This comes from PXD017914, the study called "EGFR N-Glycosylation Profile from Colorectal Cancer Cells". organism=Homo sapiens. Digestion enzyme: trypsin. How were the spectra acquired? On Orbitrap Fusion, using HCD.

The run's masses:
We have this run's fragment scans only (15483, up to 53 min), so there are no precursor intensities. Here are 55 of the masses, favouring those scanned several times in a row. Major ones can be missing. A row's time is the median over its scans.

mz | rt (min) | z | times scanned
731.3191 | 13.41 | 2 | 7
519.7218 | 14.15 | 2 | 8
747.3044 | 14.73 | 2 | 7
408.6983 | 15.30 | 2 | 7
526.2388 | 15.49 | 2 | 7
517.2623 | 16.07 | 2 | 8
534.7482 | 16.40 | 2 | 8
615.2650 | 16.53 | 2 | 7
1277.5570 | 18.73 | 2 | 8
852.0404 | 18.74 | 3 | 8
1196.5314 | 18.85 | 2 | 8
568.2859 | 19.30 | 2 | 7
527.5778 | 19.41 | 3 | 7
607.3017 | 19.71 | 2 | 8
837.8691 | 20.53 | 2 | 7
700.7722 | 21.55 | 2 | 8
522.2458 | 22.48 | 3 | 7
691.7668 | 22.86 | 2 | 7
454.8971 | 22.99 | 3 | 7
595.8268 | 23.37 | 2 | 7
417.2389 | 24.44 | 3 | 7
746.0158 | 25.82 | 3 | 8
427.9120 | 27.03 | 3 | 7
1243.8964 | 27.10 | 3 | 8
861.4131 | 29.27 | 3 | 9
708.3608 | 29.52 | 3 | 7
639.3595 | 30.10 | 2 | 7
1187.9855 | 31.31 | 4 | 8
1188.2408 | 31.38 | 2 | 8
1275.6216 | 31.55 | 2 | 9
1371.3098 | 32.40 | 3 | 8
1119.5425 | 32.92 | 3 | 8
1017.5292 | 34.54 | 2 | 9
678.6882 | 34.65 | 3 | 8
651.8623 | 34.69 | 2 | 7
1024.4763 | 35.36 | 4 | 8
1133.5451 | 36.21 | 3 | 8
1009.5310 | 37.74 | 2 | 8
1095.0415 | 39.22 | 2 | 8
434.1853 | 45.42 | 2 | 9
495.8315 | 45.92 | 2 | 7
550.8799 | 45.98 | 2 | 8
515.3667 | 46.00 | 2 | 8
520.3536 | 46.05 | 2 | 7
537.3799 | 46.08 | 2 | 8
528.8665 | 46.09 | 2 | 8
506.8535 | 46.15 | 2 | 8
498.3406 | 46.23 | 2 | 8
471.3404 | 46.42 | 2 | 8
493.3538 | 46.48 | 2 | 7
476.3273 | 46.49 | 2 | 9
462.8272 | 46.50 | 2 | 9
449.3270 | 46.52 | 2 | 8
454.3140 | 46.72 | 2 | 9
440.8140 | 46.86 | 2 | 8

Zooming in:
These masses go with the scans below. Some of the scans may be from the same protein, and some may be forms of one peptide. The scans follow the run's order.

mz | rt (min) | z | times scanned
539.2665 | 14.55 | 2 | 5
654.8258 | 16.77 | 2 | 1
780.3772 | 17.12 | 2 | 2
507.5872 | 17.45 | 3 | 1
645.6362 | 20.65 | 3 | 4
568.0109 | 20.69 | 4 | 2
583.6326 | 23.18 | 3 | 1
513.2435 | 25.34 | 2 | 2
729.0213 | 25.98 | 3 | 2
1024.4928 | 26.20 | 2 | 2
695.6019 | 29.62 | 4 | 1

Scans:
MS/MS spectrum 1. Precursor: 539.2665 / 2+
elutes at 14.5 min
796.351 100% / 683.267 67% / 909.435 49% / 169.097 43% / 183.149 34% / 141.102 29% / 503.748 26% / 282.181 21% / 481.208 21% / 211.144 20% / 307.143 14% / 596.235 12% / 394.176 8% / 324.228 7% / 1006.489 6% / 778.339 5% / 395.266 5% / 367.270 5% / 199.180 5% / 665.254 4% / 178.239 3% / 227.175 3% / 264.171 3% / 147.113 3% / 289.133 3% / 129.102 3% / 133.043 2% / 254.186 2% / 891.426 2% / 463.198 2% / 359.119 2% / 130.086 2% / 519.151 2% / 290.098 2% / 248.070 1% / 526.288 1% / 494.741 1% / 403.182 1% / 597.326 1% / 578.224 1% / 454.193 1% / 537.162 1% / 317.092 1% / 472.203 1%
Ions assigned:
| m/z | ion |
|---|---|
| 129.102 | y1-H2O |
| 130.086 | y1-NH3 |
| 133.043 | imm(C(cam)) |
| 141.102 | a2 |
| 147.113 | y1 |
| 169.097 | b2 |
| 183.149 | internal PI-CO |
| 199.180 | internal IL-CO |
| 211.144 | internal PI |
| 227.175 | internal IL |
| 248.070 | internal SC[+57.0215] |
| 254.186 | a3 |
| 264.171 | b3-H2O |
| 282.181 | b3 |
| 289.133 | y2-H2O |
| 290.098 | internal SDS |
| 307.143 | y2 |
| 324.228 | internal PIL |
| 367.270 | a4 |
| 394.176 | y3 |
| 395.266 | b4 |
| 403.182 | internal LSDS |
| 463.198 | y4-H2O |
| 481.208 | y4 |
| 494.741 | y9-H2O++ |
| 503.748 | y9++ |
| 526.288 | internal PILSD |
| 578.224 | y5-H2O |
| 596.235 | y5 |
| 597.326 | b6 |
| 665.254 | y6-H2O |
| 683.267 | y6 |
| 778.339 | y7-H2O |
| 796.351 | y7 |
| 891.426 | y8-H2O |
| 909.435 | y8 |
| 1006.489 | y9 |
Candidates:
  APILSDSSC[+57.0215]K - 0.99
Source protein: Serine protease 1 (PRSS1, P00760, Bos taurus), a common contaminant

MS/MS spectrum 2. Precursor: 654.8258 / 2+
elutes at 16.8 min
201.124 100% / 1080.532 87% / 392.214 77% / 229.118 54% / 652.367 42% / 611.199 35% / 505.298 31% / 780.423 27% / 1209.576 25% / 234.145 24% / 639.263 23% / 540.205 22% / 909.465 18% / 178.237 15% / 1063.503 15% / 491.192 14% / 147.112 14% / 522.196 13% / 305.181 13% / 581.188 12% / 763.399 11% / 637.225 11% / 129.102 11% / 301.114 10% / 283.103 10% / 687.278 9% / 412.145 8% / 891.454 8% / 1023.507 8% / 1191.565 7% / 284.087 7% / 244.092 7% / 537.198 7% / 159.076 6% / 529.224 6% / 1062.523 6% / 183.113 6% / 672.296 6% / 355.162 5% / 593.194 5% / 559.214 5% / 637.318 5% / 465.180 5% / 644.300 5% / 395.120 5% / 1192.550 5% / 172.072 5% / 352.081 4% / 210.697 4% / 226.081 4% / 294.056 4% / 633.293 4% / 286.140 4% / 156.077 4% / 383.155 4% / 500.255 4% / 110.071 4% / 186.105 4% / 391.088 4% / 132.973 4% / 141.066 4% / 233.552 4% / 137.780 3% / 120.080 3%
Ions assigned:
| m/z | ion |
|---|---|
| 120.080 | imm(F) |
| 129.102 | y1-H2O |
| 141.066 | internal SA-H2O |
| 147.112 | y1 |
| 159.076 | internal SA |
| 172.072 | internal GN |
| 201.124 | a2 |
| 226.081 | internal NE-H2O |
| 229.118 | b2 |
| 234.145 | y2 |
| 244.092 | internal NE |
| 283.103 | internal EGN-H2O |
| 286.140 | b3 |
| 301.114 | internal EGN |
| 305.181 | y3 |
| 383.155 | b4-NH3 |
| 392.214 | y4 |
| 505.298 | y5 |
| 529.224 | b5 |
| 652.367 | y6 |
| 763.399 | y7-NH3 |
| 780.423 | y7 |
| 891.454 | y8-H2O |
| 909.465 | y8 |
| 1023.507 | y9 |
| 1062.523 | y10-H2O |
| 1063.503 | y10-NH3 |
| 1080.532 | y10 |
| 1191.565 | y11-H2O |
| 1192.550 | y11-NH3 |
| 1209.576 | y11 |
Candidates:
  VEGNEQFISASK - 0.99
Source protein: Serine protease 1 (PRSS1, P00760, Bos taurus), a common contaminant

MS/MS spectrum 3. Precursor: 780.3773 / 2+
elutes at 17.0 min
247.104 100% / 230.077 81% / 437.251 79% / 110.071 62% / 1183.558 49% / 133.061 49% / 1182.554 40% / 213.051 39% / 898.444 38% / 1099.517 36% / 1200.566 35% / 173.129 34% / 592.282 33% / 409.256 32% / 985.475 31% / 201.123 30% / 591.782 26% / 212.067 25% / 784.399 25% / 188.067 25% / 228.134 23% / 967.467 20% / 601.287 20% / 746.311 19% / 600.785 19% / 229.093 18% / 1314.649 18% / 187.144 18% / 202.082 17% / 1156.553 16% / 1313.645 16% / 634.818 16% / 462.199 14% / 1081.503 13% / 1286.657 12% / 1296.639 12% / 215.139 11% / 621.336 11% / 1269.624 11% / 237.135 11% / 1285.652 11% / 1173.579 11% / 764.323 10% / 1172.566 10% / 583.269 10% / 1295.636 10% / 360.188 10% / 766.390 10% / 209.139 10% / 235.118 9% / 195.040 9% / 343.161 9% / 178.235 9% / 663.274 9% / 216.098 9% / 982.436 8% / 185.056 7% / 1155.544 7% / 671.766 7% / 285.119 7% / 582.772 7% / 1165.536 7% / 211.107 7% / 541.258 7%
Ions assigned:
| m/z | ion |
|---|---|
| 110.071 | imm(H) |
| 133.061 | y1 |
| 173.129 | a2 |
| 187.144 | internal TL-CO |
| 201.123 | b2 |
| 202.082 | internal NS |
| 209.139 | internal VH-CO |
| 215.139 | internal TL |
| 216.098 | internal NT |
| 228.134 | internal LN |
| 229.093 | y2-H2O |
| 230.077 | y2-NH3 |
| 235.118 | internal HP |
| 237.135 | internal VH |
| 247.104 | y2 |
| 343.161 | y3-NH3 |
| 360.188 | y3 |
| 409.256 | a4 |
| 437.251 | b4 |
| 462.199 | internal PSYN |
| 541.258 | b10-H2O++ |
| 591.782 | b11-H2O++ |
| 592.282 | b11-H2O++ M+1 |
| 600.785 | b11++ |
| 601.287 | b11++ M+1 |
| 621.336 | b6 |
| 663.274 | internal PSYNSN |
| 766.390 | b7-H2O |
| 784.399 | b7 |
| 898.444 | b8 |
| 967.467 | b9-H2O |
| 985.475 | b9 |
| 1081.503 | b10-H2O |
| 1099.517 | b10 |
| 1172.566 | a11 |
| 1173.579 | a11 M+1 |
| 1182.554 | b11-H2O |
| 1183.558 | b11-H2O M+1 |
| 1200.566 | b11 |
| 1285.652 | a12 |
| 1286.657 | a12 M+1 |
| 1295.636 | b12-H2O |
| 1296.639 | b12-H2O M+1 |
| 1313.645 | b12 |
| 1314.649 | b12 M+1 |
Candidates:
  SIVHPSYNSNTLNN - 0.99
Source protein: Serine protease 1 (PRSS1, P00760, Bos taurus), a common contaminant

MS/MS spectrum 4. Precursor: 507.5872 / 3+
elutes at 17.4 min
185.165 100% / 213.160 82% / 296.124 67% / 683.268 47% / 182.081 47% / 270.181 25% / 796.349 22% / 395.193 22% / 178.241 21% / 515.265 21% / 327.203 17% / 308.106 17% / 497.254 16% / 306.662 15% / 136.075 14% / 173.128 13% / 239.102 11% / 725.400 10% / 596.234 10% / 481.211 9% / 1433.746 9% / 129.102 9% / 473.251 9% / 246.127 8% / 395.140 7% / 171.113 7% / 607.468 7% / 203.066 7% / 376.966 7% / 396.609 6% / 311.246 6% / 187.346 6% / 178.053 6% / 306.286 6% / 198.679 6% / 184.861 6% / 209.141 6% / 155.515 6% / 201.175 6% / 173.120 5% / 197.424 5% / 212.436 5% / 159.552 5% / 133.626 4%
Relative to scan 1, this peptide measures about 443.22 Da heavier. Recurring here: scan 1's y4, y5, y6 and y7. Shifted by that mass: scan 1's b3 to 725.400 (b6 here).
Ions assigned:
| m/z | ion |
|---|---|
| 129.102 | y1-H2O |
| 306.662 | b5++ |
| 481.211 | y4 |
| 497.254 | b4-H2O |
| 515.265 | b4 |
| 596.234 | y5 |
| 683.268 | y6 |
| 725.400 | b6 |
| 796.349 | y7 |
Candidates:
  [+42.0106]-C[+57.0215]LKAPILSDSSC[+57.0215]K - 0.75
  other - 0.25
Source protein: Serine protease 1 (PRSS1, P00760, Bos taurus), a common contaminant, if the peptide is right

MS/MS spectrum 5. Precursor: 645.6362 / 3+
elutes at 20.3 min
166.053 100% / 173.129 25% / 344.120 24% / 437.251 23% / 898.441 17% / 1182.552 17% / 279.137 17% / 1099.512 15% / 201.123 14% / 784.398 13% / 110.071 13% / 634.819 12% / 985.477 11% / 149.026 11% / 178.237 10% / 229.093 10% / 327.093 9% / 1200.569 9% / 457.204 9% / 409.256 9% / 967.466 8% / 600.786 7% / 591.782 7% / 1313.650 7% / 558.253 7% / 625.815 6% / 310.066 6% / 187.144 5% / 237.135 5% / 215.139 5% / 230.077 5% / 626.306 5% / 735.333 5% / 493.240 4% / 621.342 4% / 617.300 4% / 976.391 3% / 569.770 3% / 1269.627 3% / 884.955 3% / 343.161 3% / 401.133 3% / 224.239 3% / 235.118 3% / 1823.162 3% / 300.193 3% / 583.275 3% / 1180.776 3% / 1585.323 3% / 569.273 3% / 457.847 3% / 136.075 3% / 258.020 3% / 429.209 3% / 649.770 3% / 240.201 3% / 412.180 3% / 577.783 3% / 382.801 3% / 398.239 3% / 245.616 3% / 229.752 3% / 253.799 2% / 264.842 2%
Against scan 3, this peptide measures about 375.15 Da heavier. Recurring here: scan 3's b6, b7, b8, b9, b10, b11, b11++ and b12. Shifted by that mass: that scan's y3 to 735.333 (y6 here).
Ions assigned:
| m/z | ion |
|---|---|
| 110.071 | imm(H) |
| 136.075 | imm(Y) |
| 166.053 | y1 |
| 173.129 | a2 |
| 201.123 | b2 |
| 215.139 | y2-CH4SO |
| 229.093 | internal NN |
| 230.077 | internal ND |
| 235.118 | internal HP |
| 237.135 | internal VH |
| 279.137 | y2 |
| 300.193 | b3 |
| 343.161 | internal NDI |
| 344.120 | internal NND |
| 409.256 | a4 |
| 437.251 | b4 |
| 457.204 | internal LNND |
| 493.240 | b9++ |
| 558.253 | y5-CH4SO |
| 591.782 | b11-H2O++ |
| 600.786 | b11++ |
| 621.342 | b6 |
| 735.333 | y6 |
| 784.398 | b7 |
| 898.441 | b8 |
| 967.466 | b9-H2O |
| 985.477 | b9 |
| 1099.512 | b10 |
| 1182.552 | b11-H2O |
| 1200.569 | b11 |
| 1313.650 | b12 |
Candidates:
  SIVHPSYNSNTLNNDIM[+15.9949] - 0.99
Source protein: Serine protease 1 (PRSS1, P00760, Bos taurus), a common contaminant

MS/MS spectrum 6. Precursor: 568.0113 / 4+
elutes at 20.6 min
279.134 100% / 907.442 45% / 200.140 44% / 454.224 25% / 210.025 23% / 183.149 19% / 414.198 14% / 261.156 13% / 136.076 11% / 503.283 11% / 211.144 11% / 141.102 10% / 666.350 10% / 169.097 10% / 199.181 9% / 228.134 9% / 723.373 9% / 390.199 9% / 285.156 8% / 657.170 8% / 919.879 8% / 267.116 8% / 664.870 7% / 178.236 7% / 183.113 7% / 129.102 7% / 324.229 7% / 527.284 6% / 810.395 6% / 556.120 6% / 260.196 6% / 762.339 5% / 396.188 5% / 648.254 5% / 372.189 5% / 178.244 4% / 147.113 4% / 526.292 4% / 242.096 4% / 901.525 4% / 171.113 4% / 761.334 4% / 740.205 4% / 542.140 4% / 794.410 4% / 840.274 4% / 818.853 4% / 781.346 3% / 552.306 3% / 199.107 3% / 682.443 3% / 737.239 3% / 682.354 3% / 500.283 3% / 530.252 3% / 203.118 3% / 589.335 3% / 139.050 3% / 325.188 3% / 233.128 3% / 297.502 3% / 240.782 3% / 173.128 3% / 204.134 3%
Ions assigned:
| m/z | ion |
|---|---|
| 129.102 | y1-H2O |
| 136.076 | imm(Y) |
| 147.113 | y1 |
| 204.134 | y2 |
| 261.156 | y3 |
| 372.189 | y4-H2O |
| 390.199 | y4 |
| 503.283 | y5 |
| 666.350 | y6 |
| 723.373 | y7 |
| 794.410 | y8 |
Candidates:
  SAYPGQITSNM[+15.9949]FC[+57.0215]AGYLEGGK selected as M+2 - 0.50
  SAYP[+15.9949]GQITSNMFC[+57.0215]AGYLEGGK selected as M+2 - 0.40
The doubt is over which residue is modified.
Source protein: Serine protease 1 (PRSS1, P00760, Bos taurus), a common contaminant

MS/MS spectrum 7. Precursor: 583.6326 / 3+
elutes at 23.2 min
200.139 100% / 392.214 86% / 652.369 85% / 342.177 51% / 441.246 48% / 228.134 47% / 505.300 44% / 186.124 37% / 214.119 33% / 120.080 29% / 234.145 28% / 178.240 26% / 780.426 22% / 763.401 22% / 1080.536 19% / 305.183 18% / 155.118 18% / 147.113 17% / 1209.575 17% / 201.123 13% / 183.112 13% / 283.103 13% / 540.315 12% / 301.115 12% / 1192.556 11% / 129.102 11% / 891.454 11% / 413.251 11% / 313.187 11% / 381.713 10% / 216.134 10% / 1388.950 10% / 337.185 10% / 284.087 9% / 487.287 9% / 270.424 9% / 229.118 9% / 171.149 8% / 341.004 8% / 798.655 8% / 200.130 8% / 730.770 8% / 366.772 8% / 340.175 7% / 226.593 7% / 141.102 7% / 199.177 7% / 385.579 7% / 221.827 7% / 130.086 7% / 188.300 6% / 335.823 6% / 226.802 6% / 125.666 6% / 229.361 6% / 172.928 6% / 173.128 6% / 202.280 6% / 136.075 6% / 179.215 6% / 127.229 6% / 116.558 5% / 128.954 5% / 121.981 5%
Compared with scan 2, this peptide measures about 440.24 Da heavier. The peaks in common include scan 2's y2, y3, y4, y5, y6, y7, y10 and y11.
Ions assigned:
| m/z | ion |
|---|---|
| 120.080 | imm(F) |
| 129.102 | y1-H2O |
| 130.086 | y1-NH3 |
| 147.113 | y1 |
| 173.128 | internal IS-CO |
| 183.112 | internal IS-H2O |
| 186.124 | internal NV-CO |
| 200.139 | a2 |
| 201.123 | internal IS |
| 214.119 | internal NV |
| 216.134 | y2-H2O |
| 228.134 | b2 |
| 229.118 | internal VE |
| 234.145 | y2 |
| 283.103 | internal EGN-H2O |
| 301.115 | internal EGN |
| 305.183 | y3 |
| 313.187 | internal NVV |
| 342.177 | b3 |
| 381.713 | y7-H2O++ |
| 392.214 | y4 |
| 413.251 | a4 |
| 441.246 | b4 |
| 487.287 | y5-H2O |
| 505.300 | y5 |
| 540.315 | b5 |
| 652.369 | y6 |
| 763.401 | y7-NH3 |
| 780.426 | y7 |
| 891.454 | y8-H2O |
| 1080.536 | y10 |
| 1192.556 | y11-NH3 |
| 1209.575 | y11 |
Candidates:
  NINVVEGNEQFISASK - 0.99
Source protein: Serine protease 1 (PRSS1, P00760, Bos taurus), a common contaminant

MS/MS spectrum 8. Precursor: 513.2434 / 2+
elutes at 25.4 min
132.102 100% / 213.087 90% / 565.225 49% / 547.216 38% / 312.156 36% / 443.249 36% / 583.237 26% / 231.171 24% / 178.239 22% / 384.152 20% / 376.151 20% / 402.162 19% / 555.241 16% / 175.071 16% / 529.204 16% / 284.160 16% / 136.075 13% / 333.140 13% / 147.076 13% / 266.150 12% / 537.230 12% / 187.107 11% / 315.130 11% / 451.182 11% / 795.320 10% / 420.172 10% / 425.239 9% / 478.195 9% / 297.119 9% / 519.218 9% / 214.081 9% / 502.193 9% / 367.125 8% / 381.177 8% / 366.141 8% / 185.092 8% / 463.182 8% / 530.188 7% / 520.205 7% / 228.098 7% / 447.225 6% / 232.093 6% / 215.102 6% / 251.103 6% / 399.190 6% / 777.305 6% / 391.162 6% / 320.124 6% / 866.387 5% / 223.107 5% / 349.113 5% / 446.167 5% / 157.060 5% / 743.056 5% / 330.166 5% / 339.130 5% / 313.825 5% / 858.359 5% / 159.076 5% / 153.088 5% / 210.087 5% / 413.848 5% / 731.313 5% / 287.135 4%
Ions assigned:
| m/z | ion |
|---|---|
| 132.102 | y1 |
| 136.075 | imm(Y) |
| 147.076 | a2 |
| 157.060 | b2-H2O |
| 159.076 | internal GT |
| 175.071 | b2 |
| 185.092 | internal PD-CO |
| 187.107 | internal DV-CO |
| 213.087 | internal PD |
| 214.081 | b3-H2O |
| 215.102 | internal DV |
| 223.107 | internal SY-CO |
| 231.171 | y2 |
| 232.093 | b3 |
| 251.103 | internal SY |
| 312.156 | internal PDV |
| 315.130 | b4-H2O |
| 333.140 | b4 |
| 376.151 | internal YPD |
| 402.162 | b5-H2O |
| 420.172 | b5 |
| 425.239 | y4-H2O |
| 443.249 | y4 |
| 463.182 | internal SYPD |
| 555.241 | a6 |
| 565.225 | b6-H2O |
| 583.237 | b6 |
| 777.305 | b8-H2O |
| 795.320 | b8 |
Candidates:
  SSGTSYPDVL - 0.99
Source protein: Serine protease 1 (PRSS1, P00760, Bos taurus), a common contaminant

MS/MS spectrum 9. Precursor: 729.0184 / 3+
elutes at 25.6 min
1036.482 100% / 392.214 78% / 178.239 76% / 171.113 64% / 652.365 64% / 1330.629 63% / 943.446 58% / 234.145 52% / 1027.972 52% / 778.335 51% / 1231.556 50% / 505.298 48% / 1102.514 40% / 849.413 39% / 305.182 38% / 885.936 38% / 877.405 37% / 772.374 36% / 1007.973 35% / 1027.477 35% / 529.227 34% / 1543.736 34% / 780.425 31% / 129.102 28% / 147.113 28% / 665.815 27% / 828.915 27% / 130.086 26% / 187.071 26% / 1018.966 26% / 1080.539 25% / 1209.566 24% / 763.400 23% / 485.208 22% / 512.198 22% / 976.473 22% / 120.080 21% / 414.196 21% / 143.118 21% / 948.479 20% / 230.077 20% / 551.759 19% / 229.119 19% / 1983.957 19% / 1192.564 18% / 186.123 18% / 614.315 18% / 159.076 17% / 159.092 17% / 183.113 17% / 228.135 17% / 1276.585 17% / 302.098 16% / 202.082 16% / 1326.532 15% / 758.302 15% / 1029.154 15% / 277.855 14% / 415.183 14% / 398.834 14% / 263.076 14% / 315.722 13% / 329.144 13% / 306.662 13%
Against scan 7, the neutral mass is about 436.16 Da heavier. Recurring here: scan 7's y1, y2, y3, y4, y5, y6 and y7.
Ions assigned:
| m/z | ion |
|---|---|
| 120.080 | imm(F) |
| 129.102 | y1-H2O |
| 130.086 | y1-NH3 |
| 143.118 | a2 |
| 147.113 | y1 |
| 159.076 | internal SA |
| 171.113 | b2 |
| 187.071 | internal GE |
| 202.082 | internal DN-CO |
| 228.135 | internal NI |
| 229.119 | internal VE |
| 230.077 | internal DN |
| 234.145 | y2 |
| 302.098 | internal GED |
| 305.182 | y3 |
| 392.214 | y4 |
| 415.183 | b4 |
| 505.298 | y5 |
| 512.198 | b5-NH3 |
| 529.227 | b5 |
| 551.759 | y10++ |
| 652.365 | y6 |
| 665.815 | y12++ |
| 763.400 | y7-NH3 |
| 772.374 | y14++ |
| 780.425 | y7 |
| 828.915 | y15++ |
| 885.936 | y16++ |
| 943.446 | y17++ |
| 1007.973 | y18++ |
| 1027.477 | y9-H2O |
| 1027.972 | y19-NH3++ |
| 1036.482 | y19++ |
| 1102.514 | y10 |
| 1231.556 | y11 |
| 1330.629 | y12 |
| 1543.736 | y14 |
Candidates:
  LGEDNINVVEGNEQFISASK with a sodium ion in place of a proton (+21.982 Da) (unlocalised) - 0.90
Source protein: Serine protease 1 (PRSS1, P00760, Bos taurus), a common contaminant

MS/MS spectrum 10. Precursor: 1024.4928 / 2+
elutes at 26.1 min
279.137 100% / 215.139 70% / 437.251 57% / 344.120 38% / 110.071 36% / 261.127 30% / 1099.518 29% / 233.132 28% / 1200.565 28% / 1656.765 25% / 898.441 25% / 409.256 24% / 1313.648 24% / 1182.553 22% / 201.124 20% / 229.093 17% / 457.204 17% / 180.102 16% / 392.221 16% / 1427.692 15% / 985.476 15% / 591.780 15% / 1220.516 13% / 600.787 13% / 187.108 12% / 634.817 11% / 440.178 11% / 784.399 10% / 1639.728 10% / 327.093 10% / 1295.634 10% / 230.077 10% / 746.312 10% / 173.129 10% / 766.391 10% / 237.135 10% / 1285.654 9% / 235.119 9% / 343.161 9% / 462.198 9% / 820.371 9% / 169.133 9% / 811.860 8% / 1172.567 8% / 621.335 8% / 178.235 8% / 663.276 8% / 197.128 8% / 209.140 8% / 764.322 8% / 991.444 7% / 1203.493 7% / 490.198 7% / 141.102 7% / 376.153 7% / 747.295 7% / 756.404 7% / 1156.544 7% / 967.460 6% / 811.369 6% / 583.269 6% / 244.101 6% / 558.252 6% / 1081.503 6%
Against scan 5, the neutral mass is about 113.08 Da heavier. Shared peaks include scan 5's b6, b7, b8, b9, b10, b11, b11++ and b12. Moved by the same mass: that scan's y1 to 279.137 (y2 here), y2 to 392.221 (y3 here).
Ions assigned:
| m/z | ion |
|---|---|
| 110.071 | imm(H) |
| 173.129 | a2 |
| 201.124 | b2 |
| 209.140 | internal VH-CO |
| 215.139 | y2-CH4SO |
| 229.093 | internal NN |
| 230.077 | internal ND |
| 235.119 | internal HP |
| 237.135 | internal VH |
| 261.127 | y2-H2O |
| 279.137 | y2 |
| 343.161 | internal NDI |
| 344.120 | internal NND |
| 376.153 | internal DIM[+15.9949] |
| 392.221 | y3 |
| 409.256 | a4 |
| 437.251 | b4 |
| 457.204 | internal LNND |
| 462.198 | internal PSYN |
| 490.198 | internal NDIM[+15.9949] |
| 591.780 | b11-H2O++ |
| 600.787 | b11++ |
| 621.335 | b6 |
| 663.276 | internal PSYNSN |
| 756.404 | a7 |
| 766.391 | b7-H2O |
| 784.399 | b7 |
| 820.371 | b15-NH3++ |
| 898.441 | b8 |
| 967.460 | b9-H2O |
| 985.476 | b9 |
| 1081.503 | b10-H2O |
| 1099.518 | b10 |
| 1172.567 | a11 |
| 1182.553 | b11-H2O |
| 1200.565 | b11 |
| 1285.654 | a12 |
| 1295.634 | b12-H2O |
| 1313.648 | b12 |
| 1427.692 | b13 |
| 1639.728 | b15-NH3 |
| 1656.765 | b15 |
Candidates:
  SIVHPSYNSNTLNNDIM[+15.9949]L - 0.99
Source protein: Serine protease 1 (PRSS1, P00760, Bos taurus), a common contaminant

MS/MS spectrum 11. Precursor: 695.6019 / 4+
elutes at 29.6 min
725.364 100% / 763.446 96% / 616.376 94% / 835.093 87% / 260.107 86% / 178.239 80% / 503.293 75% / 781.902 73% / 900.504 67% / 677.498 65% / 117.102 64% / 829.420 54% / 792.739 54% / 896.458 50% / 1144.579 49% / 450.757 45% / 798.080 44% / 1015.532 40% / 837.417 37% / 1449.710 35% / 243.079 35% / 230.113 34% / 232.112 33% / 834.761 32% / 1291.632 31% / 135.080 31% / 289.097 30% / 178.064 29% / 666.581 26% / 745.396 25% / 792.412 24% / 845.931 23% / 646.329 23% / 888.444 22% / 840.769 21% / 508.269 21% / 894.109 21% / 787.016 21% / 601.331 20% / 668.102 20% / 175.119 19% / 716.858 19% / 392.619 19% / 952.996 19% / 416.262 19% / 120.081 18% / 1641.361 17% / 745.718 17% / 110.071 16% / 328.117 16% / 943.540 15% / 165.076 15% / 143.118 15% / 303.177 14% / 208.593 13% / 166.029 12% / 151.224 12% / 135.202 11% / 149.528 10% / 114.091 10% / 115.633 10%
Ions assigned:
| m/z | ion |
|---|---|
| 110.071 | imm(H) |
| 120.081 | imm(F) |
| 175.119 | y1 |
| 230.113 | internal TQ |
| 232.112 | a2 |
| 260.107 | b2 |
| 289.097 | internal C[+57.0215]Q |
| 303.177 | y2 |
| 416.262 | y3 |
| 450.757 | y7++ |
| 503.293 | y4 |
| 508.269 | y8++ |
| 616.376 | y5 |
| 646.329 | y10++ |
| 725.364 | y12++ |
| 745.396 | y19+++ |
| 763.446 | y6 |
| 781.902 | y13++ |
| 798.080 | y21+++ |
| 837.417 | y14-NH3++ |
| 840.769 | y22+++ |
| 845.931 | y14++ |
| 894.109 | y23+++ |
| 896.458 | y15++ |
| 900.504 | y7 |
| 952.996 | y16++ |
| 1015.532 | y8 |
| 1144.579 | y9 |
| 1291.632 | y10 |
| 1449.710 | y12 |
Candidates:
  VC[+57.0215]QGTSNKLTQLGTFEDHFLSLQR - 0.99
Source protein: Epidermal growth factor receptor (EGFR, P00533)

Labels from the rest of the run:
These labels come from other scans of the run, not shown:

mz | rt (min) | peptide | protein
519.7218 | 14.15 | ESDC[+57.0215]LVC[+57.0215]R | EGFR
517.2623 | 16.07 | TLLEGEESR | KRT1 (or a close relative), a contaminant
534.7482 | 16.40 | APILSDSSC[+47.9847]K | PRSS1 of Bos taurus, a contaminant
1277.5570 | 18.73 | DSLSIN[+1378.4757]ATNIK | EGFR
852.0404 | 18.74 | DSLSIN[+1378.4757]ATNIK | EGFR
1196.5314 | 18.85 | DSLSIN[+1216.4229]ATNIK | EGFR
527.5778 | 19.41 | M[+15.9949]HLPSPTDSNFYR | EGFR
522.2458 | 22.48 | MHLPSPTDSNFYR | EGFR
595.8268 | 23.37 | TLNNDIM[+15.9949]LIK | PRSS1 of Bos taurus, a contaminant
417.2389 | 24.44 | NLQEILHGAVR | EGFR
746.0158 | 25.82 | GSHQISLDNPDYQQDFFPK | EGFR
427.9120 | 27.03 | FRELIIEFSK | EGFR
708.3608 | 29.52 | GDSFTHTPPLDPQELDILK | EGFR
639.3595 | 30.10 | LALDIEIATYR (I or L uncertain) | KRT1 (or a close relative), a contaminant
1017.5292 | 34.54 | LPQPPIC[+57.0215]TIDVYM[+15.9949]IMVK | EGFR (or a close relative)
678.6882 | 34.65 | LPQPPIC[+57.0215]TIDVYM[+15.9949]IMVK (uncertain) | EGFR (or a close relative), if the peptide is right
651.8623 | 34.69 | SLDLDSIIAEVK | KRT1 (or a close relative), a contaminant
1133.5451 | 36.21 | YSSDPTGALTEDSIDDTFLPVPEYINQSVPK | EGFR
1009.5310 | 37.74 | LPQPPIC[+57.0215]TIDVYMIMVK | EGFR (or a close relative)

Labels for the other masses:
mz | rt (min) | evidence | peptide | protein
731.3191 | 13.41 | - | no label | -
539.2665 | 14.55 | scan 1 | APILSDSSC[+57.0215]K | PRSS1 of Bos taurus, a contaminant
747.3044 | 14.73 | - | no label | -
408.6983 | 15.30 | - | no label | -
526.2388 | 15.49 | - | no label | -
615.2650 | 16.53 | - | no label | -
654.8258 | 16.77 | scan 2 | VEGNEQFISASK | PRSS1 of Bos taurus, a contaminant
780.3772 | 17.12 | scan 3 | SIVHPSYNSNTLNN | PRSS1 of Bos taurus, a contaminant
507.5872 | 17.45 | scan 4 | [+42.0106]-C[+57.0215]LKAPILSDSSC[+57.0215]K (uncertain) | PRSS1 of Bos taurus, a contaminant, if the peptide is right
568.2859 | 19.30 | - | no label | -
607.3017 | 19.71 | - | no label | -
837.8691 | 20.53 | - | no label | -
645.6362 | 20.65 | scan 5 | SIVHPSYNSNTLNNDIM[+15.9949] | PRSS1 of Bos taurus, a contaminant
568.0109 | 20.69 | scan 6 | SAYPGQITSNM[+15.9949]FC[+57.0215]AGYLEGGK selected as M+2 (site uncertain) | PRSS1 of Bos taurus, a contaminant
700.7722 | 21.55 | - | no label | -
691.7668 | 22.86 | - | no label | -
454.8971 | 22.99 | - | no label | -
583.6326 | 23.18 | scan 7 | NINVVEGNEQFISASK | PRSS1 of Bos taurus, a contaminant
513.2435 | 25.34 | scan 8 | SSGTSYPDVL | PRSS1 of Bos taurus, a contaminant
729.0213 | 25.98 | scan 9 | LGEDNINVVEGNEQFISASK with a sodium ion in place of a proton (+21.982 Da) (unlocalised) | PRSS1 of Bos taurus, a contaminant
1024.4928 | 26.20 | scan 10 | SIVHPSYNSNTLNNDIM[+15.9949]L | PRSS1 of Bos taurus, a contaminant
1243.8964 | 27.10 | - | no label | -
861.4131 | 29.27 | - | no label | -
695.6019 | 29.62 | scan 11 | VC[+57.0215]QGTSNKLTQLGTFEDHFLSLQR | EGFR
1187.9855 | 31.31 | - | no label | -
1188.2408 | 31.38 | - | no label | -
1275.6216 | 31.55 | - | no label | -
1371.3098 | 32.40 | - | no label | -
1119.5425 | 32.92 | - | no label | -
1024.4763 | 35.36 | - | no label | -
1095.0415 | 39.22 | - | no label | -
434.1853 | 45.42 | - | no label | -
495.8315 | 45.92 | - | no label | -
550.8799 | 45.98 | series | likely a PEG-type polymer or detergent, in a series 44.026 Da apart in neutral mass | -
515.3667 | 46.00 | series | likely a PEG-type polymer or detergent, in a series 44.026 Da apart in neutral mass | -
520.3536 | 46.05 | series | likely a PEG-type polymer or detergent, in a series 44.026 Da apart in neutral mass | -
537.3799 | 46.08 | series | likely a PEG-type polymer or detergent, in a series 44.026 Da apart in neutral mass | -
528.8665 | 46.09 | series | likely a PEG-type polymer or detergent, in a series 44.026 Da apart in neutral mass | -
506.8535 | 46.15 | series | likely a PEG-type polymer or detergent, in a series 44.026 Da apart in neutral mass | -
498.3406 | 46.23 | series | likely a PEG-type polymer or detergent, in a series 44.026 Da apart in neutral mass | -
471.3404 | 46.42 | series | likely a PEG-type polymer or detergent, in a series 44.026 Da apart in neutral mass | -
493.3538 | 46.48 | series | likely a PEG-type polymer or detergent, in a series 44.026 Da apart in neutral mass | -
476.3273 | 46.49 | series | likely a PEG-type polymer or detergent, in a series 44.026 Da apart in neutral mass | -
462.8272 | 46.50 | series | likely a PEG-type polymer or detergent, in a series 44.026 Da apart in neutral mass | -
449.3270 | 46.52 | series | likely a PEG-type polymer or detergent, in a series 44.026 Da apart in neutral mass | -
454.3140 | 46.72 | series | likely a PEG-type polymer or detergent, in a series 44.026 Da apart in neutral mass | -
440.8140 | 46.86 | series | likely a PEG-type polymer or detergent, in a series 44.026 Da apart in neutral mass | -

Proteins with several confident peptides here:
- Scans 1, 2, 3, 5, 6, 7, 8, 9 and 10: 9 peptides of Serine protease 1 (PRSS1, P00760, Bos taurus), a common contaminant. These scans cover residues 73-110, 149-158 and 163-193 of its 246 residues. Scan 4 may belong here too.